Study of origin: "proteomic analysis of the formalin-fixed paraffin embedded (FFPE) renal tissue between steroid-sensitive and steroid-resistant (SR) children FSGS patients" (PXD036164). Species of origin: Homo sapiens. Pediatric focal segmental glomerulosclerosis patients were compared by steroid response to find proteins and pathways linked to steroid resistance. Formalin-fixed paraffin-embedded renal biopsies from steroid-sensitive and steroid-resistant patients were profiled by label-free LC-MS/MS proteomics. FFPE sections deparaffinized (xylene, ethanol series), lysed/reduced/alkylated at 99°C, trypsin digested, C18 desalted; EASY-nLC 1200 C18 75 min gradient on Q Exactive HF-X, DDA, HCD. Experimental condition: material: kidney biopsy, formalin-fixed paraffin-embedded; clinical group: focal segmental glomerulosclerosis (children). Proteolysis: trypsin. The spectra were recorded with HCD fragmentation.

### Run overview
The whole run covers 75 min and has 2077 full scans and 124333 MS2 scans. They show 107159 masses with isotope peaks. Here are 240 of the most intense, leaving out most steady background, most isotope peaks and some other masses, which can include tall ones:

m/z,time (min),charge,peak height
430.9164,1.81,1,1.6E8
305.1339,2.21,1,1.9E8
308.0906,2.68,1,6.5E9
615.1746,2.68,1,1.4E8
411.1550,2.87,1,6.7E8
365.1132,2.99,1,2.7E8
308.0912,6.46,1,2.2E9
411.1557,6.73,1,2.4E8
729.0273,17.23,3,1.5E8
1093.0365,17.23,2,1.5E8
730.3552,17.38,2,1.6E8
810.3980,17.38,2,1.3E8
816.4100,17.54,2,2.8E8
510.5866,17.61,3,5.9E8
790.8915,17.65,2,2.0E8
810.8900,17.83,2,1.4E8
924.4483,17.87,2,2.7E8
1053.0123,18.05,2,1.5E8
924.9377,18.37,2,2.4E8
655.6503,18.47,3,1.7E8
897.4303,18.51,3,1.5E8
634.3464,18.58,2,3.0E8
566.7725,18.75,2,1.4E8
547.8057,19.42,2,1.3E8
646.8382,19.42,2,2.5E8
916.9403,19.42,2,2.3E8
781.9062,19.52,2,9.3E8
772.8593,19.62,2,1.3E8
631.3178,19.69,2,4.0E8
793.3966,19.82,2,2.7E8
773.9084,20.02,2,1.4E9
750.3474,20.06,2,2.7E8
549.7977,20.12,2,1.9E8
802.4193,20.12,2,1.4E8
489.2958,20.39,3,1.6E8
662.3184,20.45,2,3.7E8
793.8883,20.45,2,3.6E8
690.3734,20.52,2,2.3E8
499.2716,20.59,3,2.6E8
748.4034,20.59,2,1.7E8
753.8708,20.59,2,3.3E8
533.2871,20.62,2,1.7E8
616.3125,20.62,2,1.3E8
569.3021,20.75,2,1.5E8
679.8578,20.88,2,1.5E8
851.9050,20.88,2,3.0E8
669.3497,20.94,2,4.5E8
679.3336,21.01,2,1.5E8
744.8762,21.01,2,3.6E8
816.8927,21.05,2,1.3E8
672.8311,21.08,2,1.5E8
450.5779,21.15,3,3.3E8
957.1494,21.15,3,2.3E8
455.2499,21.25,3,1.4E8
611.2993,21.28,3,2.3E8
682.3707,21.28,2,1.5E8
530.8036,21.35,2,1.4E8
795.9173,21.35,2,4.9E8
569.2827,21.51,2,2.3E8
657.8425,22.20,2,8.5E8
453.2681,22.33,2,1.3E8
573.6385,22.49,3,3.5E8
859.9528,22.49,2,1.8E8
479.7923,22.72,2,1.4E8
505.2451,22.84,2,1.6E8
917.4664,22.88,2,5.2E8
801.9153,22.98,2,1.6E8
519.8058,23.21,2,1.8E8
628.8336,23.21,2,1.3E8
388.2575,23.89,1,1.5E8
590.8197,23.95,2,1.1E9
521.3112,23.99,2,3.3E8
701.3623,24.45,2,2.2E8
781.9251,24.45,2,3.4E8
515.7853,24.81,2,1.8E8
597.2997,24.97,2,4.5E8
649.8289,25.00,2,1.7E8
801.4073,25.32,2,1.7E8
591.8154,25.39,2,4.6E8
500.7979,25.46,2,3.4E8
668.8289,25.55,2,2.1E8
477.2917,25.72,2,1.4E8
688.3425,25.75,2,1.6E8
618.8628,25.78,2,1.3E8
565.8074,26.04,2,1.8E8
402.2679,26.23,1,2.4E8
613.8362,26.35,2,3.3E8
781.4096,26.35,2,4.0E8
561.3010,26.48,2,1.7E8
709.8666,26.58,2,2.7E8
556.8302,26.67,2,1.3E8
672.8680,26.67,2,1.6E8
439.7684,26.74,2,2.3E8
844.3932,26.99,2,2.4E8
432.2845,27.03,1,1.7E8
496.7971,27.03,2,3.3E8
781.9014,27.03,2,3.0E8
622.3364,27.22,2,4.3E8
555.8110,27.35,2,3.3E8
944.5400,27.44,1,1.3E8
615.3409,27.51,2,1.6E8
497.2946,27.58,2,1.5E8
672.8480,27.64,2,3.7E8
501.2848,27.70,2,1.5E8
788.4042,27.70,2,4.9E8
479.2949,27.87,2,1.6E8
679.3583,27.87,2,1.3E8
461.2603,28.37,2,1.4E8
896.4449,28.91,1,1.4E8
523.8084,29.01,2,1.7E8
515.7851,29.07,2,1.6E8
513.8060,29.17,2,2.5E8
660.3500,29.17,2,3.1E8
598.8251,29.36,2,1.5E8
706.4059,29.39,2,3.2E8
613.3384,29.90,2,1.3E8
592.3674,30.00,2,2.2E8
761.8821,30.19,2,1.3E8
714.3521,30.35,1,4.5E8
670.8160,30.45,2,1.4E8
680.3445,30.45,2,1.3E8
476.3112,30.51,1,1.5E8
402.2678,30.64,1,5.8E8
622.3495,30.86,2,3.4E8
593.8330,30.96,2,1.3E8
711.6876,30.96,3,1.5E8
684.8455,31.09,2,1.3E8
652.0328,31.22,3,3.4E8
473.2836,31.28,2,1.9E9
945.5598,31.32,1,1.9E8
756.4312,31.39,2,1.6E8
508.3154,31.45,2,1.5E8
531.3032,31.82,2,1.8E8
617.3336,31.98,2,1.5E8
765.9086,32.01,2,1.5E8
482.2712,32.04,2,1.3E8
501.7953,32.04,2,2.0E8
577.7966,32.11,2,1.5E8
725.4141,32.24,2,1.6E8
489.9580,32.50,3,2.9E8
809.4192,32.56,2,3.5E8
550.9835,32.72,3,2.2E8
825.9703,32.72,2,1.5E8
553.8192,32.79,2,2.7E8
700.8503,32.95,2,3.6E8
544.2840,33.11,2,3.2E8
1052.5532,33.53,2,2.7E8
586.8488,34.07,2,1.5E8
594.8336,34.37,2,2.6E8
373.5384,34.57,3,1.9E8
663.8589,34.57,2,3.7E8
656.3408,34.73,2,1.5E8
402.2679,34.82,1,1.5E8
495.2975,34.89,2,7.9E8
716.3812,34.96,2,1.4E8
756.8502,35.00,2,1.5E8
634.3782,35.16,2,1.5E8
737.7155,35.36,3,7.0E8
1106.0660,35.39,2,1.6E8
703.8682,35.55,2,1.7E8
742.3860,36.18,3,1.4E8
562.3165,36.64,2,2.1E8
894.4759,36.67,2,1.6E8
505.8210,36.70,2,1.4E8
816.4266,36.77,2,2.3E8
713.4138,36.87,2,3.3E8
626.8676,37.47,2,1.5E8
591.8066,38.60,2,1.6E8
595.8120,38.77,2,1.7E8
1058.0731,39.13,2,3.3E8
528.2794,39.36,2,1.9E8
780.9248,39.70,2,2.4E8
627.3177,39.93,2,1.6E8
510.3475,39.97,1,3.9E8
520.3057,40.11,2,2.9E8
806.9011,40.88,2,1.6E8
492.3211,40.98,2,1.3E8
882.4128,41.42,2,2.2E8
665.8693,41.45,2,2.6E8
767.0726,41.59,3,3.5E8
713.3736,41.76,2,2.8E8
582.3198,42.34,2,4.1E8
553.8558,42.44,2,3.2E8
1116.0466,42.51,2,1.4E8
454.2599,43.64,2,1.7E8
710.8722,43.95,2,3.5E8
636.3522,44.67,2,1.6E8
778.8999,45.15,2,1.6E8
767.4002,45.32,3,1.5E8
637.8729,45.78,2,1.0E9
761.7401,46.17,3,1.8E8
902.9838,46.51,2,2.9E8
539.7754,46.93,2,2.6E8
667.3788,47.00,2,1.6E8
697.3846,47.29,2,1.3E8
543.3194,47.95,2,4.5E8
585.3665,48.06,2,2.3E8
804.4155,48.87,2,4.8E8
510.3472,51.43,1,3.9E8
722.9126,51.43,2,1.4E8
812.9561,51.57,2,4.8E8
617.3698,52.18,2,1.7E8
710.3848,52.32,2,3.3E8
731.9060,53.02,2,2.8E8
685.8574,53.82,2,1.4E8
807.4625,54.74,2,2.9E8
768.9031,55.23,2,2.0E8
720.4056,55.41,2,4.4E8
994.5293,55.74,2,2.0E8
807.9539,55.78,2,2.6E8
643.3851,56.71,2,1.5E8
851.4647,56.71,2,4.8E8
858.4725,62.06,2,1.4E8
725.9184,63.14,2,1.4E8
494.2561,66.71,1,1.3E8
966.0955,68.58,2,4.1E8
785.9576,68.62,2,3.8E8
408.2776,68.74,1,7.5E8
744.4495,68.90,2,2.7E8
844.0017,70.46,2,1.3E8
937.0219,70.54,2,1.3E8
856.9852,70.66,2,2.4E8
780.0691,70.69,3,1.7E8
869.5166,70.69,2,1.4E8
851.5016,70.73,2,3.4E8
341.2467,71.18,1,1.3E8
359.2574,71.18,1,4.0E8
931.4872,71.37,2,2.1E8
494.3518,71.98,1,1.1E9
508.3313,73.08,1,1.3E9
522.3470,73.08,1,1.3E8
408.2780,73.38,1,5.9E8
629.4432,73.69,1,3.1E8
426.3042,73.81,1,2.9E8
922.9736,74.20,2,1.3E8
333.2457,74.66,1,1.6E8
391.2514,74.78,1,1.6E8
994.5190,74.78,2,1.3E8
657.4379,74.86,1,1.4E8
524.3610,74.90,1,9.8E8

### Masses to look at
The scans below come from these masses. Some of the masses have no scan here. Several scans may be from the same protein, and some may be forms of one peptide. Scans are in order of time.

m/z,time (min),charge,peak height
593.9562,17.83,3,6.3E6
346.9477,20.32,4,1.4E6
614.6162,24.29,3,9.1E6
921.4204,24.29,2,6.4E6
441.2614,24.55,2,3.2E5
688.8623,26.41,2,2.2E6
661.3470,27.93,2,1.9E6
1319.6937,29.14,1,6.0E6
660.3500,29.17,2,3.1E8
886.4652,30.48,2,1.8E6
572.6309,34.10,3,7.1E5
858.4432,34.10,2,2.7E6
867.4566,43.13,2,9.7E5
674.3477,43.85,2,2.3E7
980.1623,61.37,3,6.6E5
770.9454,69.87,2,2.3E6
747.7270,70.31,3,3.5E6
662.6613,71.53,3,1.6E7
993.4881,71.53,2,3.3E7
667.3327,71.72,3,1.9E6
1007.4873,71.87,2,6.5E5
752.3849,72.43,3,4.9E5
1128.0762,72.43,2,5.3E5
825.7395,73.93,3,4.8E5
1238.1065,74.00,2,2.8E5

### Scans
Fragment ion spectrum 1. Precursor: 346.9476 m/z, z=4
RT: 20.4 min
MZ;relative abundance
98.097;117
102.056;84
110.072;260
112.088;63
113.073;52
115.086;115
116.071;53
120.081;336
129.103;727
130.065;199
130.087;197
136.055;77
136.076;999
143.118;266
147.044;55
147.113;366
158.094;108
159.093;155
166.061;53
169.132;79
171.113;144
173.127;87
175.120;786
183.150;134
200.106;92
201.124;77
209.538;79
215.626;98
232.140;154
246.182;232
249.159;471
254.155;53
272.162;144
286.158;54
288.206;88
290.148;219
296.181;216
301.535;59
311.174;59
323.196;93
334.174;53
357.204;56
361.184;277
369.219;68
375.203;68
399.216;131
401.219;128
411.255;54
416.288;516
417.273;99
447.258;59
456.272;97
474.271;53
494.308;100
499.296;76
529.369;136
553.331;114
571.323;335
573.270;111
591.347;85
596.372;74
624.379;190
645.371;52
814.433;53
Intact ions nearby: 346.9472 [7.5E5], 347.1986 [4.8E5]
Sequence: K[Methyl]EWDLKPIADR (weak); or KE[Methyl]WDLKPIADR (very weak)
The doubt is over which residue is modified.
Ions assigned for the leading candidate: Imm-E at 102.056 | Imm-R-NH3 at 112.088 | y1-NH3+ at 158.094 | Imm-W at 159.093 | y1+ at 175.120 | b2+ at 272.162 | y2+ at 290.148 | y3+ at 361.184 | b6-NH3++ at 399.216 | y4+ at 474.271 | y5+ at 571.323 | b4+ at 573.270

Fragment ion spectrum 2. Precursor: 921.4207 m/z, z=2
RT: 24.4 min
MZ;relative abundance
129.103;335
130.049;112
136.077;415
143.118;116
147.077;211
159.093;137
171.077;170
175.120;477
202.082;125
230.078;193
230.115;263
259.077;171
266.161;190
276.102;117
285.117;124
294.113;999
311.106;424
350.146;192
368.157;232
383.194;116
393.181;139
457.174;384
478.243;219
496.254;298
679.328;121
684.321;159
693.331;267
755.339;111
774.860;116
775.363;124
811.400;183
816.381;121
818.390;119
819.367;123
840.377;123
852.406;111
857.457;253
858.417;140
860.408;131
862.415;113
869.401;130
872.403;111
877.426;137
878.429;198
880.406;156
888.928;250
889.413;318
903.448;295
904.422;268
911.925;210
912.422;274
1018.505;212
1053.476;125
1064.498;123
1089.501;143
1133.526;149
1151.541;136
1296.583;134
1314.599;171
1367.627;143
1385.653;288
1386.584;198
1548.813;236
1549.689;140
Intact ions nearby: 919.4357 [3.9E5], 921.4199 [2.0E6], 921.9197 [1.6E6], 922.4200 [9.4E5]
Sequence: ETHKPLGDWSYAYM[Oxidation]Q (very strong)
Ions assigned: y1-NH3+ at 130.049 | Imm-Y at 136.077 | y1+ at 147.077 | Imm-W at 159.093 | y2-CH4SO+ at 230.115 | int. HK at 266.161 | y2-H2O+ at 276.102 | y2+ at 294.113 | int. YM[Oxidation] at 311.106 | b3-H2O+ at 350.146 | b3+ at 368.157 | int. PLGD at 383.194 | y3+ at 457.174 | b4-H2O+ at 478.243 | b4+ at 496.254 | b12-H2O++ at 684.321 | b12++ at 693.331 | b13++ at 774.860 | b13++ iso1 at 775.363 | b8+ at 878.429 | precursor-CH4SO++ at 889.413 | precursor-H2O++ at 912.422 | b9+ at 1064.498 | b10-H2O+ at 1133.526 | b10+ at 1151.541 | b11-H2O+ at 1296.583 | b11+ at 1314.599 | b12-H2O+ at 1367.627 | b12+ at 1385.653

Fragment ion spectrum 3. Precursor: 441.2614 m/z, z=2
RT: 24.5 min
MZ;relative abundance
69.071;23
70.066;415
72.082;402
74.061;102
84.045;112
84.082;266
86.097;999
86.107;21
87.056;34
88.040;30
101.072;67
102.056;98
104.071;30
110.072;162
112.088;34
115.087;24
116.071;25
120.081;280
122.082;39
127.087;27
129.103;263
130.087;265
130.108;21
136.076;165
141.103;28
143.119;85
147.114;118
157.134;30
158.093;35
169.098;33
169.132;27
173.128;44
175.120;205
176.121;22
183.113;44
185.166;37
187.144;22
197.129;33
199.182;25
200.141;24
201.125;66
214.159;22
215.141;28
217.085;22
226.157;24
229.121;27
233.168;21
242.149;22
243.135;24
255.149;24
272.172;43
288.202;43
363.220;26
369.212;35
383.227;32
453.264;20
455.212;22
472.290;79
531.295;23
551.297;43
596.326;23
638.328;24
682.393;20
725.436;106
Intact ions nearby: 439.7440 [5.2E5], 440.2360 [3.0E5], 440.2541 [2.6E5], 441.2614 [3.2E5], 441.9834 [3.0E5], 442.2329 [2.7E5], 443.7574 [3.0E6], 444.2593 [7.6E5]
Sequence: KPHSTRR (strong)
Ions assigned: Imm-P at 70.066 | Imm-T at 74.061 | Imm-K-NH3 at 84.082 | Imm-H at 110.072 | Imm-R-NH3 at 112.088 | y1-NH3+ at 158.093 | y1+ at 175.120 | b2+ at 226.157 | b3+ at 363.220 | b5+ at 551.297

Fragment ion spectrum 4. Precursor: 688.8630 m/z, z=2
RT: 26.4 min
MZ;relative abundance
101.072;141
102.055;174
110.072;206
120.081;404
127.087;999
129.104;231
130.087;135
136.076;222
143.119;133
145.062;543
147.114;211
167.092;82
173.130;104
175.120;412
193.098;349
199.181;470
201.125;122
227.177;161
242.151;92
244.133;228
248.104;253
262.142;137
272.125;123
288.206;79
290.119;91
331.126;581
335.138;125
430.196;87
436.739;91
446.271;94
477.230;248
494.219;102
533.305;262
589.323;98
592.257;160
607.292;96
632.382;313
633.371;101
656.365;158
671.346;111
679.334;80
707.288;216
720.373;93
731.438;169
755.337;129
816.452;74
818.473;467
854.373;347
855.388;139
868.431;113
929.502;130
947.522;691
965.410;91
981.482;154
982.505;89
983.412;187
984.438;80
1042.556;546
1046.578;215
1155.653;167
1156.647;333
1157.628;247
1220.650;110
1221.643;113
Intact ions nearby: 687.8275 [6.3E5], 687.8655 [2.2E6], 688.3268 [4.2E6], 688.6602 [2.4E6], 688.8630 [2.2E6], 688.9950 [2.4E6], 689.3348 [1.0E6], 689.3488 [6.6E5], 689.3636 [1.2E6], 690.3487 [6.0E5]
Sequence: [Carbamidomethyl]-SADVESVVSGTLR (moderate)
Ions assigned: Imm-E at 102.055 | b1+ at 145.062 | y1+ at 175.120 | y2+ at 288.206 | b3+ at 331.126 | b4+ at 430.196 | y4+ at 446.271 | y5+ at 533.305 | y6+ at 632.382 | y7+ at 731.438 | y8+ at 818.473 | y9-H2O+ at 929.502 | y9+ at 947.522 | y10+ at 1046.578

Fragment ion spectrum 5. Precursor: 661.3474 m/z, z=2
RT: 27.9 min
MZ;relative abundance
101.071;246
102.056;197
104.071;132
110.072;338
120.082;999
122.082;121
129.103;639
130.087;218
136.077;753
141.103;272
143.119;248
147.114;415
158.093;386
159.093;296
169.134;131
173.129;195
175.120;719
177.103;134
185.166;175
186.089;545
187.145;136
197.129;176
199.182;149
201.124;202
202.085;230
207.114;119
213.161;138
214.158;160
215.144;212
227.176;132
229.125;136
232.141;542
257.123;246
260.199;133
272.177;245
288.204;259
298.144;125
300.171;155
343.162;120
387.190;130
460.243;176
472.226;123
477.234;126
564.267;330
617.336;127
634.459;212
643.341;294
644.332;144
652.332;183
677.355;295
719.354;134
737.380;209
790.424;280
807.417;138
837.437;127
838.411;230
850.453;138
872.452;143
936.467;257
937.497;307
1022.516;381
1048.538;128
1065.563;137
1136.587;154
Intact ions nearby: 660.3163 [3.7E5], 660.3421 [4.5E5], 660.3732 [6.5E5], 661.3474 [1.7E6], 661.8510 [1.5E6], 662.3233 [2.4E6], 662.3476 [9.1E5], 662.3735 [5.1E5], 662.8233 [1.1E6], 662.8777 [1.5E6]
Sequence: NAAQFLLSTNDK (very strong)
Ions assigned: Imm-Q at 101.071 | Imm-F at 120.082 | y1-H2O+ at 129.103 | y1-NH3+ at 130.087 | y1+ at 147.114 | a2+ at 158.093 | b2+ at 186.089 | b3+ at 257.123 | y8-H2O++ at 460.243 | y4+ at 477.234 | y5+ at 564.267 | precursor-H2O++ at 652.332 | y6+ at 677.355 | y7+ at 790.424 | y8+ at 937.497 | y9-NH3+ at 1048.538 | y9+ at 1065.563 | y10+ at 1136.587

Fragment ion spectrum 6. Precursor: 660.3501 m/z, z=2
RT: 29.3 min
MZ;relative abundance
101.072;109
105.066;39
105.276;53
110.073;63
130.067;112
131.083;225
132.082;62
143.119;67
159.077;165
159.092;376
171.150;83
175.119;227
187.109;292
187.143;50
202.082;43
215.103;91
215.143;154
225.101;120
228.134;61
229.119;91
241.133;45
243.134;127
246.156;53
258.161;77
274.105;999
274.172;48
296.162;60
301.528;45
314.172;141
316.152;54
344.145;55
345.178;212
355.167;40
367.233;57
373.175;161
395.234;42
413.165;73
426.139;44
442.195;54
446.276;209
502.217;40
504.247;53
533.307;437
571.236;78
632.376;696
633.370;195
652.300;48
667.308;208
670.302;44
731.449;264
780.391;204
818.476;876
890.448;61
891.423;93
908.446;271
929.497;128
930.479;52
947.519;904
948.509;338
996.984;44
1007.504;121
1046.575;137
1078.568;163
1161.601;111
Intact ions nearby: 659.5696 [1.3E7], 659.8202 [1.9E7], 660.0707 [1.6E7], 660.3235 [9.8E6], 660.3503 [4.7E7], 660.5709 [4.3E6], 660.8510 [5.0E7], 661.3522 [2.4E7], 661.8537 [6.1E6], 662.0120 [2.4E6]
Sequence: SADVESVVSGTLR (very strong)
Ions assigned: a2+ at 131.083 | b2+ at 159.077 | y1+ at 175.119 | int. SV at 187.109 | int. DV at 215.103 | int. VE at 229.119 | b3+ at 274.105 | int. VES at 316.152 | int. DVE at 344.145 | a4+ at 345.178 | b4-H2O+ at 355.167 | b4+ at 373.175 | y4+ at 446.276 | b5+ at 502.217 | y5+ at 533.307 | b6-H2O+ at 571.236 | y6+ at 632.376 | b7-H2O+ at 670.302 | y7+ at 731.449 | y8+ at 818.476 | y9-H2O+ at 929.497 | y9+ at 947.519 | y10+ at 1046.575 | y11+ at 1161.601

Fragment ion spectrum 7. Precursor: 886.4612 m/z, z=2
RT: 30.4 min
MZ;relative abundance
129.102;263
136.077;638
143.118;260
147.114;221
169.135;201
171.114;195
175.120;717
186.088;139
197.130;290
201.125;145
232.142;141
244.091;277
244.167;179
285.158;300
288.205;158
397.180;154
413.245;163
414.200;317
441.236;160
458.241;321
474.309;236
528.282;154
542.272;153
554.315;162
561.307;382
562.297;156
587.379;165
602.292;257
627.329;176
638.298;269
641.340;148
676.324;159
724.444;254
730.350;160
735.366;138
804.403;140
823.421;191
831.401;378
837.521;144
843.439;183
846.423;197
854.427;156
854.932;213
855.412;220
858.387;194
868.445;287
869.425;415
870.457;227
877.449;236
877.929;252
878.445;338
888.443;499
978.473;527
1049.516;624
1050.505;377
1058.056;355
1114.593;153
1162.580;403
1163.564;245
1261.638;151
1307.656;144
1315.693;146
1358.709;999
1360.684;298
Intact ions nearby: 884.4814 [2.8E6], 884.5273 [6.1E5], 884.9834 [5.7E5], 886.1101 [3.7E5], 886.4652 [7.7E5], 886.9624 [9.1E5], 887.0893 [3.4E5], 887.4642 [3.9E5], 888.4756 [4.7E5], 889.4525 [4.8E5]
Sequence: VANEPVLAFTQGSPE[Carbamidomethyl]R (moderate)
Ions assigned: a2+ at 143.118 | b2+ at 171.114 | y1+ at 175.120 | b3+ at 285.158 | b4-NH3+ at 397.180 | b4+ at 414.200 | y3+ at 458.241 | y5+ at 602.292 | y6+ at 730.350 | y13-H2O++ at 735.366 | y7+ at 831.401 | precursor-H2O++ at 877.449 | precursor-NH3++ at 877.929 | y8+ at 978.473 | y9+ at 1049.516 | y10+ at 1162.580 | y11+ at 1261.638 | y12+ at 1358.709

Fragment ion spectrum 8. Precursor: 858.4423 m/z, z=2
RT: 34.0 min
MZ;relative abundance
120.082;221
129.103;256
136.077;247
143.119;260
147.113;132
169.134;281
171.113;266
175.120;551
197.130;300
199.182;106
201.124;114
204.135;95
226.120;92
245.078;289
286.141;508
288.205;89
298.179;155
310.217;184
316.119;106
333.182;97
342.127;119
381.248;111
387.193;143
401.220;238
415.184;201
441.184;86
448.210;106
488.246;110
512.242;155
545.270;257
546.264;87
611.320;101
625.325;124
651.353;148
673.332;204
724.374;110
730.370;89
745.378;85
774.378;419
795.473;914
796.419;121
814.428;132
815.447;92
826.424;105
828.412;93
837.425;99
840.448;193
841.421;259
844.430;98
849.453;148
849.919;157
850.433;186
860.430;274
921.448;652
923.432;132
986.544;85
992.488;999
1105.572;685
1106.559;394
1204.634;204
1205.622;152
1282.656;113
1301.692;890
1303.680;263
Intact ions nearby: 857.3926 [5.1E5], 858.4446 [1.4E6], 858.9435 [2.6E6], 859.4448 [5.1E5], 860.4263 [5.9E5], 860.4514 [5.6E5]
Sequence: VAN[Deamidated]EPVLAFTQGSPER (very strong)
Ions assigned: Imm-F at 120.082 | a2+ at 143.119 | int. PV-CO at 169.134 | b2+ at 171.113 | y1+ at 175.120 | int. PV at 197.130 | int. N[Deamidated]E at 245.078 | b3+ at 286.141 | int. PVL at 310.217 | a4+ at 387.193 | y3+ at 401.220 | b4+ at 415.184 | y4+ at 488.246 | b5+ at 512.242 | y5+ at 545.270 | y12++ at 651.353 | y6+ at 673.332 | y7+ at 774.378 | precursor-NH3++ at 849.919 | y8+ at 921.448 | y9+ at 992.488 | y10+ at 1105.572 | y11+ at 1204.634 | y12+ at 1301.692

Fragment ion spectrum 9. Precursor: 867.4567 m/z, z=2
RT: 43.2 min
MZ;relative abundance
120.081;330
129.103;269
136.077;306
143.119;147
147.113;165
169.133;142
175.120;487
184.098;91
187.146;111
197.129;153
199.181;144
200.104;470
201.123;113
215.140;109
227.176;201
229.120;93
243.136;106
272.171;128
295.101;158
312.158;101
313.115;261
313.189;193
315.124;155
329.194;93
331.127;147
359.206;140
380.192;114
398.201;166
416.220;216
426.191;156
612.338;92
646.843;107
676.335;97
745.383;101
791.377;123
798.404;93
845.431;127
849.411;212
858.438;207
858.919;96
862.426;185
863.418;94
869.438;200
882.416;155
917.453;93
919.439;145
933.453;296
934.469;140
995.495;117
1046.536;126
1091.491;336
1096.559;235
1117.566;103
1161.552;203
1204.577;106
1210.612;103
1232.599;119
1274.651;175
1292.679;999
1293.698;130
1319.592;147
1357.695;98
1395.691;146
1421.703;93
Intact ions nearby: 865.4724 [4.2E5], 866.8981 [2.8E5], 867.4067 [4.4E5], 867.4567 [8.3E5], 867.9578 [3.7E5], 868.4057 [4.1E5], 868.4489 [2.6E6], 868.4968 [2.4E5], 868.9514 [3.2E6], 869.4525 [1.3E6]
Sequence: AQIFLK[Succinyl]AADM[Oxidation]LSGPR (strong)
Ions assigned: Imm-F at 120.081 | y1+ at 175.120 | b2+ at 200.104 | y2+ at 272.171 | b3+ at 313.189 | y3+ at 329.194 | y4+ at 416.220 | y6+ at 676.335 | y7+ at 791.377 | precursor-H2O++ at 858.438 | precursor-NH3++ at 858.919 | y8+ at 862.426 | y9+ at 933.453 | y10+ at 1161.552 | y11+ at 1274.651 | y12+ at 1421.703

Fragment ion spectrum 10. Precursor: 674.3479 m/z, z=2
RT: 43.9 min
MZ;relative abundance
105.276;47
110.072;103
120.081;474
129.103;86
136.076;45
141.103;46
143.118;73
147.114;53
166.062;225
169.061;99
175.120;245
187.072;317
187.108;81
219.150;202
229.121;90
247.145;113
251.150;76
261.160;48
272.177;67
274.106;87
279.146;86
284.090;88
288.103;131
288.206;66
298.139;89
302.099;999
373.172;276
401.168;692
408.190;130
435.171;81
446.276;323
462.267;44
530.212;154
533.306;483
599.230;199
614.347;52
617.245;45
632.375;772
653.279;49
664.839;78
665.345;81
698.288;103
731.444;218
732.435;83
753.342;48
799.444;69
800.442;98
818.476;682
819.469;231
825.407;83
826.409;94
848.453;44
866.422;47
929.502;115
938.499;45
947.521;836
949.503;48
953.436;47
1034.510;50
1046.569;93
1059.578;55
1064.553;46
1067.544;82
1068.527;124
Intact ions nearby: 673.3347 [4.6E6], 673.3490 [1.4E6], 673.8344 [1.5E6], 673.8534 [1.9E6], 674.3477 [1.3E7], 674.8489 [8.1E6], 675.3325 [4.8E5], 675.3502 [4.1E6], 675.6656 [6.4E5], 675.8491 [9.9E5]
Relative to scan 6, the neutral mass is about 28.00 Da heavier. The peaks in common include that scan's y1+, y4+, y5+, y6+, y7+, y8+ and y9+. Moved by the same mass: that scan's b2+ to 187.072, b3+ to 302.099, b4+ to 401.168, b5+ to 530.212.
Sequence: [Formyl]-SADVESVVSGTLR (strong)
Ions assigned: b2-H2O+ at 169.061 | y1+ at 175.120 | b2+ at 187.072 | int. SV at 187.108 | int. VE at 229.121 | a3+ at 274.106 | b3-H2O+ at 284.090 | y2+ at 288.206 | b3+ at 302.099 | a4+ at 373.172 | b4+ at 401.168 | y4+ at 446.276 | b5+ at 530.212 | y5+ at 533.306 | b6-H2O+ at 599.230 | b6+ at 617.245 | y6+ at 632.375 | y7+ at 731.444 | y8+ at 818.476 | y9-H2O+ at 929.502 | y9+ at 947.521

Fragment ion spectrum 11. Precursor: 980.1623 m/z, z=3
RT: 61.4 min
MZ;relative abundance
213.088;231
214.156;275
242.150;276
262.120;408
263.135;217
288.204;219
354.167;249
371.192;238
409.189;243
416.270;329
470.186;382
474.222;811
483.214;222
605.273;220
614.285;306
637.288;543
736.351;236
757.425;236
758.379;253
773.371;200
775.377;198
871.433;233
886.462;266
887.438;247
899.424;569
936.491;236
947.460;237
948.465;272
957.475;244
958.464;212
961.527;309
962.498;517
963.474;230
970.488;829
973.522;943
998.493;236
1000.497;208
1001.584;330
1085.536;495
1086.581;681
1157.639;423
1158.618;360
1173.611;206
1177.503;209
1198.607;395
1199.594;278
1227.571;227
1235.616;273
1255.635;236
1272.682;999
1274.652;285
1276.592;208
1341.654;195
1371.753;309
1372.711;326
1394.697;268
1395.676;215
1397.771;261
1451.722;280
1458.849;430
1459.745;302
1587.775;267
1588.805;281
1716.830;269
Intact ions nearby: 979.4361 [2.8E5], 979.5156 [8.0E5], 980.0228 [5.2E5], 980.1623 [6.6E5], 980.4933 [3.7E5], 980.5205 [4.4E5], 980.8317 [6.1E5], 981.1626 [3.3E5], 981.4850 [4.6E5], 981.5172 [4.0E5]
Sequence: DPQEPIM[Oxidation]K[Methyl]EEIFGPVLSVYVYPDDK (weak); or DPQEP[Oxidation]IMK[Methyl]EEIFGPVLSVYVYPDDK (very weak); or DPQEPIM[Oxidation]KEE[Methyl]IFGPVLSVYVYPDDK (very weak); or DPQEPIM[Oxidation]KE[Methyl]EIFGPVLSVYVYPDDK (very weak)
The doubt is over which residue is modified.
Ions assigned for the leading candidate: b2+ at 213.088 | b4+ at 470.186 | y4+ at 474.222 | b10-H2O++ at 605.273 | b10++ at 614.285 | y5+ at 637.288 | y6+ at 736.351 | int. PIM[Oxidation]K[Methyl]EE at 758.379 | y7+ at 899.424 | b17-NH3++ at 962.498 | y8+ at 998.493 | y9+ at 1085.536 | y10+ at 1198.607 | b10+ at 1227.571 | y12+ at 1394.697 | y13+ at 1451.722

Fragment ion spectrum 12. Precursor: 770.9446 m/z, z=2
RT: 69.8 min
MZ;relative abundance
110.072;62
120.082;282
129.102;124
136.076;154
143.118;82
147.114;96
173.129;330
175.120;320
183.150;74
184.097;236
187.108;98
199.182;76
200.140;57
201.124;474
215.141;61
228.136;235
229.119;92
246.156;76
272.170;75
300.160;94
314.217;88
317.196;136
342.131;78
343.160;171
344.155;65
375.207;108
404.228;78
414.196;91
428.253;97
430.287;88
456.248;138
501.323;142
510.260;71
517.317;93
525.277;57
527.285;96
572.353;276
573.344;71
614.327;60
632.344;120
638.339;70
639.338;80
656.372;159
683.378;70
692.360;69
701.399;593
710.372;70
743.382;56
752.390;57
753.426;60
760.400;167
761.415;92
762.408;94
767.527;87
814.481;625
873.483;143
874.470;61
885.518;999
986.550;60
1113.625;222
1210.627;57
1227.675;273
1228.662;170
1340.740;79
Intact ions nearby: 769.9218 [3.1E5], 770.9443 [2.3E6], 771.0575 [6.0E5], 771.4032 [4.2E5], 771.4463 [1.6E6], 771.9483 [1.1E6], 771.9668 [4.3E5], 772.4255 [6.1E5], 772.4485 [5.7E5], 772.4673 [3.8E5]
Sequence: SLLNK[Succinyl]AIEAALAAR (strong)
Ions assigned: a2+ at 173.129 | y1+ at 175.120 | int. LN-CO at 200.140 | b2+ at 201.124 | int. LN at 228.136 | y2+ at 246.156 | y3+ at 317.196 | int. NK[Succinyl] at 343.160 | b4+ at 428.253 | int. LNK[Succinyl] at 456.248 | y5+ at 501.323 | int. LNK[Succinyl]A at 527.285 | y6+ at 572.353 | b5-NH3+ at 639.338 | b5+ at 656.372 | y7-H2O+ at 683.378 | y7+ at 701.399 | b6-NH3+ at 710.372 | y8+ at 814.481 | y9+ at 885.518 | y10+ at 1113.625 | y11-NH3+ at 1210.627 | y11+ at 1227.675 | y12+ at 1340.740

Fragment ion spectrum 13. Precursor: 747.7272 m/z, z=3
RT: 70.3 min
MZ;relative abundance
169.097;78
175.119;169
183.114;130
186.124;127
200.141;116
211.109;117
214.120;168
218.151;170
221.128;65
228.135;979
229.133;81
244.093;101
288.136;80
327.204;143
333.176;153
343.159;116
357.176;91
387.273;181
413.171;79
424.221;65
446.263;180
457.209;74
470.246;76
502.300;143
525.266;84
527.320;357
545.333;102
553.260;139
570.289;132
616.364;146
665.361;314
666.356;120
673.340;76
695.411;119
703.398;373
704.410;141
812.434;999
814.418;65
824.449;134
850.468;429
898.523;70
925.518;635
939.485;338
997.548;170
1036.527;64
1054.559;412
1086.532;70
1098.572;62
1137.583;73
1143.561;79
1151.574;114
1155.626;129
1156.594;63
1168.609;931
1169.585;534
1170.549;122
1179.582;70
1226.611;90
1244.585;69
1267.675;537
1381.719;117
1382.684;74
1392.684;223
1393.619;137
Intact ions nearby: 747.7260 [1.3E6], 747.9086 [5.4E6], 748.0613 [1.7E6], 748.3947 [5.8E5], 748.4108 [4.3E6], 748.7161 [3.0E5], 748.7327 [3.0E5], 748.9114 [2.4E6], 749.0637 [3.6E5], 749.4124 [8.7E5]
Sequence: IK[Methyl]VGDPAEDFGTFFSAVIDAK (moderate); or IKVGD[Methyl]PAEDFGTFFSAVIDAK (very weak)
The doubt is over which residue is modified.
Ions assigned for the leading candidate: y2-H2O+ at 200.141 | y2+ at 218.151 | y3+ at 333.176 | int. DPAE at 413.171 | y4+ at 446.263 | b9++ at 470.246 | b5+ at 527.320 | y5+ at 545.333 | y6+ at 616.364 | b7+ at 695.411 | y7+ at 703.398 | b8+ at 824.449 | y8+ at 850.468 | b9+ at 939.485 | y9+ at 997.548 | b10+ at 1086.532 | y10+ at 1098.572 | y11-H2O+ at 1137.583 | b11+ at 1143.561 | y11+ at 1155.626 | b12-H2O+ at 1226.611

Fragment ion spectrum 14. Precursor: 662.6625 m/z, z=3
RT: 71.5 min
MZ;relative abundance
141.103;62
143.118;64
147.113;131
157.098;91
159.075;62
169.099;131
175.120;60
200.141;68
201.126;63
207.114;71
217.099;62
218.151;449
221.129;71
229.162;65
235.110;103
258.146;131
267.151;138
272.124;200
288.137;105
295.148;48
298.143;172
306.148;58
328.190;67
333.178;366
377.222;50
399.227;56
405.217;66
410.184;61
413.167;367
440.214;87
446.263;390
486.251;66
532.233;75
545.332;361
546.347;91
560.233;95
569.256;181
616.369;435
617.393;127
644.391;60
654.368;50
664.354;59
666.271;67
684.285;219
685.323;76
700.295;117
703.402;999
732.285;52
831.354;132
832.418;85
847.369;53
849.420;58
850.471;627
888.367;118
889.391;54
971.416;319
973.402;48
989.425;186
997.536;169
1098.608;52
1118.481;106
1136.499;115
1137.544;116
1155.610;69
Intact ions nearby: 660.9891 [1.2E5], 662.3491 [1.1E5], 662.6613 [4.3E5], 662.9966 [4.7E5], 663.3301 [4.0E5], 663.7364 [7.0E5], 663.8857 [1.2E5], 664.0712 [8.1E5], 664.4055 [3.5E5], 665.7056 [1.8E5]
Sequence: VGDPAEDFGTFFSAVIDAK (very strong)
Ions assigned: int. PA-CO at 141.103 | y1+ at 147.113 | b2+ at 157.098 | int. PA at 169.099 | y2-H2O+ at 200.141 | y2-NH3+ at 201.126 | int. FS-CO at 207.114 | int. FS-H2O at 217.099 | y2+ at 218.151 | int. FS at 235.110 | int. SAV at 258.146 | int. FF-CO at 267.151 | b3+ at 272.124 | int. FGT-H2O at 288.137 | int. FF at 295.148 | int. PAE at 298.143 | int. FGT at 306.148 | int. VID at 328.190 | y3+ at 333.178 | int. AVID at 399.227 | int. FSAV at 405.217 | int. DPAE at 413.167 | b5+ at 440.214 | y4+ at 446.263 | y5+ at 545.332 | b6+ at 569.256 | y6+ at 616.369 | b7-H2O+ at 666.271 | b7+ at 684.285 | y7+ at 703.402 | b8+ at 831.354 | y8+ at 850.471 | b10-H2O+ at 971.416 | b10+ at 989.425 | y9+ at 997.536 | b11-H2O+ at 1118.481 | b11+ at 1136.499 | y11+ at 1155.610

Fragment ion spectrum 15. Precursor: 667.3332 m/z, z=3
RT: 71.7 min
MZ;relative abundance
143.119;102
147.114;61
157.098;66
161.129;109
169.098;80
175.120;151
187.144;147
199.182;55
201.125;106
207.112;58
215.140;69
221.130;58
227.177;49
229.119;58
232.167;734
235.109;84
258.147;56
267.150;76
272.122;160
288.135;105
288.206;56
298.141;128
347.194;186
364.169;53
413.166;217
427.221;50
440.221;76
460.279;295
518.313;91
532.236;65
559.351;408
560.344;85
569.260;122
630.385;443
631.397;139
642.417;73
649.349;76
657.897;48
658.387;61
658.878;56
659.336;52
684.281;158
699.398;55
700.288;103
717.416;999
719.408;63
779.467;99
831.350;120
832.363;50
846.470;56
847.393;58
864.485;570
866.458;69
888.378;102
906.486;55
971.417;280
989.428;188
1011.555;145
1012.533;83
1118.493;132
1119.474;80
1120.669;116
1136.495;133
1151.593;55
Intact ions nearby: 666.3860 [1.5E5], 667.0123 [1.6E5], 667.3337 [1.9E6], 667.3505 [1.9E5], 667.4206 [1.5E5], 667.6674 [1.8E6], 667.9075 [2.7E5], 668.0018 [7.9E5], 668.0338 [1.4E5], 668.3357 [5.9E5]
Sequence: no reliable match

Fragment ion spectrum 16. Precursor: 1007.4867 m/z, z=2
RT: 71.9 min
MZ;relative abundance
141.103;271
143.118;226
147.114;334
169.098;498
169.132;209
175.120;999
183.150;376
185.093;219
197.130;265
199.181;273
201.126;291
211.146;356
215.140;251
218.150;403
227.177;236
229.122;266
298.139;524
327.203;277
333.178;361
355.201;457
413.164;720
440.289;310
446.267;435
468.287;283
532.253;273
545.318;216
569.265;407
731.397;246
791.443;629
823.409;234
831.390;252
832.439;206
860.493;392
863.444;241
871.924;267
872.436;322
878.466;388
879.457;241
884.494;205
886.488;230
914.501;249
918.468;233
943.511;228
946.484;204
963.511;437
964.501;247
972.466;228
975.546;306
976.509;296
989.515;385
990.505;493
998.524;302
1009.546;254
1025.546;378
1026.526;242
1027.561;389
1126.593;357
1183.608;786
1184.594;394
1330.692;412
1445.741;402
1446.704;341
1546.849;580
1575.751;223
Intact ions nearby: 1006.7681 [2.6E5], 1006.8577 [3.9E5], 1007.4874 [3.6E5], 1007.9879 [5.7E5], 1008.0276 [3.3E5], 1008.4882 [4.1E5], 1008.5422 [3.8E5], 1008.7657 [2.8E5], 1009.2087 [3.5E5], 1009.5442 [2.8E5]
Relative to scan 14, this peptide measures about 27.99 Da heavier. The peaks in common include scan 14's b6+, y1+, y2+, y3+ and y4+. Moved by the same mass: scan 14's y7+ to 731.397, y8+ to 878.466, y9+ to 1025.546, y11+ to 1183.608.
Sequence: VGDPAEDFGTFFS[Formyl]AVIDAK (strong)
Ions assigned: y1+ at 147.114 | y2-NH3+ at 201.126 | y2+ at 218.150 | y3+ at 333.178 | y4+ at 446.267 | b6+ at 569.265 | y7+ at 731.397 | y15++ at 823.409 | y16++ at 871.924 | y8+ at 878.466 | y9+ at 1025.546 | y10+ at 1126.593 | y11+ at 1183.608 | y12+ at 1330.692

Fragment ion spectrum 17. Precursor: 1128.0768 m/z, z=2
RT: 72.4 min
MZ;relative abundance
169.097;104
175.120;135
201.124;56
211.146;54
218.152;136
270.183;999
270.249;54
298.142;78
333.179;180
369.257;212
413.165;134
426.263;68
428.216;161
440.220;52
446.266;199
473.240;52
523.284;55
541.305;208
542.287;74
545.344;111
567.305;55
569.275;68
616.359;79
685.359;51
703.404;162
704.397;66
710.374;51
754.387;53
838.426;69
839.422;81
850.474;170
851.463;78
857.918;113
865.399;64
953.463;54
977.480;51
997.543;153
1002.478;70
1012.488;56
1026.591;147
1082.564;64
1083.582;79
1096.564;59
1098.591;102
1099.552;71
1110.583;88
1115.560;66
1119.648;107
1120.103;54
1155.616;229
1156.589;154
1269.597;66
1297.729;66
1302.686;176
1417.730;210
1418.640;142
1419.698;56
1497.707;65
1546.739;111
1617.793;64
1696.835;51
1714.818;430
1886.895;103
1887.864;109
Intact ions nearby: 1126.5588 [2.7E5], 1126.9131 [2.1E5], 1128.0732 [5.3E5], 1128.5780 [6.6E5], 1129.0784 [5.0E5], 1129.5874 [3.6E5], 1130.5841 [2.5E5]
Compared with scan 16, the neutral mass is about 241.18 Da heavier. Recurring here: that scan's y2+, y3+ and y4+.
Sequence: IK[Formyl]VGDPAEDFGTFFSAVIDAK (weak); or [Formyl]-IKVGDPAEDFGTFFSAVIDAK (very weak)
The doubt is over which residue is modified.
Ions assigned for the leading candidate: int. PA at 169.097 | y2-NH3+ at 201.124 | y2+ at 218.152 | b2+ at 270.183 | int. PAE at 298.142 | y3+ at 333.179 | b3+ at 369.257 | int. K[Formyl]VGD at 428.216 | y4+ at 446.266 | b5-H2O+ at 523.284 | b5+ at 541.305 | y7+ at 703.404 | b8+ at 838.426 | y8+ at 850.474 | y16++ at 857.918 | b9+ at 953.463 | y9+ at 997.543 | y10+ at 1098.591 | y11+ at 1155.616 | y12+ at 1302.686 | y13+ at 1417.730 | y14+ at 1546.739 | y15+ at 1617.793 | y16-H2O+ at 1696.835 | y18+ at 1886.895

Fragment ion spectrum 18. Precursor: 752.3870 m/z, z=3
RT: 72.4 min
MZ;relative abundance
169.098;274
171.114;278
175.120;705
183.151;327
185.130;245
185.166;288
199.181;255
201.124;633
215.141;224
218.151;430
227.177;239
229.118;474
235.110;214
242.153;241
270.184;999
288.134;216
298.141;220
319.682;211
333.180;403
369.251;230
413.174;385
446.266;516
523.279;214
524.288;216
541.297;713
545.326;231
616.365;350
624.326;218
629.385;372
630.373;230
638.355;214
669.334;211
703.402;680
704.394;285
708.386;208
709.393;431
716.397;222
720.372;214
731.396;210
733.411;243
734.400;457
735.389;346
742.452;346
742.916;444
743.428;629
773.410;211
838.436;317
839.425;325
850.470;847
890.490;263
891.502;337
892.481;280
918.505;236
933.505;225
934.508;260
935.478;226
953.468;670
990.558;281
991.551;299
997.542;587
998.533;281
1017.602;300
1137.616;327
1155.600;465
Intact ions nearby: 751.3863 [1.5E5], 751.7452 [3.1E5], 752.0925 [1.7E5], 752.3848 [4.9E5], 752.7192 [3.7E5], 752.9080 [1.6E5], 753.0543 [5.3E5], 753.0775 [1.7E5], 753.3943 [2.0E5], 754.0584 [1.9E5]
Compared with scan 16, the neutral mass is about 241.18 Da heavier. Shared peaks include scan 16's y2+, y3+ and y4+.
Sequence: [Formyl]-IKVGDPAEDFGTFFSAVIDAK (strong)
Ions assigned: int. PA at 169.098 | int. AV at 171.114 | b3++ at 185.130 | y2-NH3+ at 201.124 | y2+ at 218.151 | int. ID at 229.118 | int. FS at 235.110 | b2+ at 270.184 | int. PAE at 298.141 | b6++ at 319.682 | y3+ at 333.180 | b3+ at 369.251 | y4+ at 446.266 | b5+ at 541.297 | y5+ at 545.326 | y6+ at 616.365 | b6+ at 638.355 | y7+ at 703.402 | b7+ at 709.393 | b8+ at 838.436 | y8+ at 850.470 | b9+ at 953.468 | y9+ at 997.542 | y11-H2O+ at 1137.616 | y11+ at 1155.600

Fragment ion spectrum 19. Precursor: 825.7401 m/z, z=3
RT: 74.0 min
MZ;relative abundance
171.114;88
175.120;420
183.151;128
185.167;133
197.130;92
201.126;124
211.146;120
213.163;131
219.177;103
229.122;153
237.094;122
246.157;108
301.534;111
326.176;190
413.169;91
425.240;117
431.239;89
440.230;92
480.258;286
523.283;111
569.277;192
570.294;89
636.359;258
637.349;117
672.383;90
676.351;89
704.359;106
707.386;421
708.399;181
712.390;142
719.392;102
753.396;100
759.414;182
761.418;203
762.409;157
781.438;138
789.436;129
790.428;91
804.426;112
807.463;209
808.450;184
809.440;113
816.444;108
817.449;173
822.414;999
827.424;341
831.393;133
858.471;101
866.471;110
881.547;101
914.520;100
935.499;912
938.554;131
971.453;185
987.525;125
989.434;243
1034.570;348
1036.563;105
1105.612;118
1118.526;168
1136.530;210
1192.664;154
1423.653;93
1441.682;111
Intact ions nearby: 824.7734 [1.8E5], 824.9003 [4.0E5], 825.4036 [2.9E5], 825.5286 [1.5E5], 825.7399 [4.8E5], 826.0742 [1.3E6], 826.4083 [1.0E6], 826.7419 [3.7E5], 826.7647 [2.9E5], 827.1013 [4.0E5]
Sequence: VGDPAEDFGTFFSAVIDAK[Formyl]SFAR (weak)
Ions assigned: y1+ at 175.120 | y2+ at 246.157 | int. DPAE at 413.169 | y4+ at 480.258 | y6+ at 707.386 | y7+ at 822.414 | y8+ at 935.499 | b10+ at 989.434 | y9+ at 1034.570 | y10+ at 1105.612

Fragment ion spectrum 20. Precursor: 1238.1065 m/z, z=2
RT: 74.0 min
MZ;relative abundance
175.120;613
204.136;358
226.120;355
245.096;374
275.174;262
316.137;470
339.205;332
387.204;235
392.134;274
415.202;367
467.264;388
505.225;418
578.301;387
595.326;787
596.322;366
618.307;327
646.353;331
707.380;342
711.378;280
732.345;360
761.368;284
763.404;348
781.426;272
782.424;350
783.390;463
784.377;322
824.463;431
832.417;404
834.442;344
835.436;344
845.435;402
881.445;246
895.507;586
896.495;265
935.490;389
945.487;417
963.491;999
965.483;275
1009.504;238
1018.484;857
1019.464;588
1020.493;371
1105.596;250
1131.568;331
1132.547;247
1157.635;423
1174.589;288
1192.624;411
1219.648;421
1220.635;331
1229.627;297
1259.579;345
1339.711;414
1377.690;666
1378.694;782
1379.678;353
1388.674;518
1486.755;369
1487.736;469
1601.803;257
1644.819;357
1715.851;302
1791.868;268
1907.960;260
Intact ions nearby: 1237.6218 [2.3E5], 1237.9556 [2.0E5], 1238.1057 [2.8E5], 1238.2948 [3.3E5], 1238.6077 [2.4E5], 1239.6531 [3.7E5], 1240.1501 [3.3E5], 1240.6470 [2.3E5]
Sequence: VGDPAEDFGTFFSAVIDAK[Formyl]SFAR (very weak)
Ions assigned: y1+ at 175.120 | y6+ at 707.380 | y8+ at 935.490 | y18++ at 1018.484 | y10+ at 1105.596 | y11+ at 1192.624 | y12+ at 1339.711 | y13+ at 1486.755 | y15+ at 1644.819

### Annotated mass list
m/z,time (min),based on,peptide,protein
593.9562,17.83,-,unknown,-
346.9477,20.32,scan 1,K[Methyl]EWDLKPIADR (site uncertain),ALDH4A1
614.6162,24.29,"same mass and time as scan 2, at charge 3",ETHKPLGDWSYAYM[Oxidation]Q,ALDH4A1
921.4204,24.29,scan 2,ETHKPLGDWSYAYM[Oxidation]Q,ALDH4A1
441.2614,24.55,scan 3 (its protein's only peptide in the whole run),KPHSTRR,BAZ1B (rests on one peptide)
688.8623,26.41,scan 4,[Carbamidomethyl]-SADVESVVSGTLR (uncertain),"ALDH4A1, if the peptide is right"
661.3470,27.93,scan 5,NAAQFLLSTNDK,PPP2R2A
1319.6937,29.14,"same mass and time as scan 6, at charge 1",SADVESVVSGTLR,ALDH4A1
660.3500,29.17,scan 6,SADVESVVSGTLR,ALDH4A1
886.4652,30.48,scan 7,VANEPVLAFTQGSPE[Carbamidomethyl]R (uncertain),"ALDH4A1, if the peptide is right"
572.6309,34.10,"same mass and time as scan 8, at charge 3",VAN[Deamidated]EPVLAFTQGSPER,ALDH4A1
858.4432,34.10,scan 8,VAN[Deamidated]EPVLAFTQGSPER,ALDH4A1
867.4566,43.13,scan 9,AQIFLK[Succinyl]AADM[Oxidation]LSGPR,ALDH4A1
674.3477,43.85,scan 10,[Formyl]-SADVESVVSGTLR,ALDH4A1
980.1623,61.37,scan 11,DPQEPIM[Oxidation]K[Methyl]EEIFGPVLSVYVYPDDK (site uncertain),ALDH4A1
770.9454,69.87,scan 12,SLLNK[Succinyl]AIEAALAAR,ALDH4A1
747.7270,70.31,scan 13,IK[Methyl]VGDPAEDFGTFFSAVIDAK (site uncertain),ALDH4A1
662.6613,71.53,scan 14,VGDPAEDFGTFFSAVIDAK,ALDH4A1
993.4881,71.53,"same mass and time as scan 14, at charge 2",VGDPAEDFGTFFSAVIDAK,ALDH4A1
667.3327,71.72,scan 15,unknown,-
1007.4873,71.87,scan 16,VGDPAEDFGTFFS[Formyl]AVIDAK,ALDH4A1
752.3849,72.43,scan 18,[Formyl]-IKVGDPAEDFGTFFSAVIDAK,ALDH4A1
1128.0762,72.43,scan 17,IK[Formyl]VGDPAEDFGTFFSAVIDAK (site uncertain),ALDH4A1
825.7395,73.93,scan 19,VGDPAEDFGTFFSAVIDAK[Formyl]SFAR (only a guess),"ALDH4A1, if the peptide is right"
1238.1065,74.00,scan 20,VGDPAEDFGTFFSAVIDAK[Formyl]SFAR (only a guess),"ALDH4A1, if the peptide is right"

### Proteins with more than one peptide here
- Scans 1, 2, 6, 8, 9, 10, 11, 12, 13, 14, 16, 17 and 18: 9 peptides of Delta-1-pyrroline-5-carboxylate dehydrogenase, mitochondrial (ALDH4A1, P30038). These scans cover residues 32-47, 100-139, 326-338, 375-395, 438-462 and 549-563 of its 563 residues. Scans 4, 7, 19 and 20 may belong here too.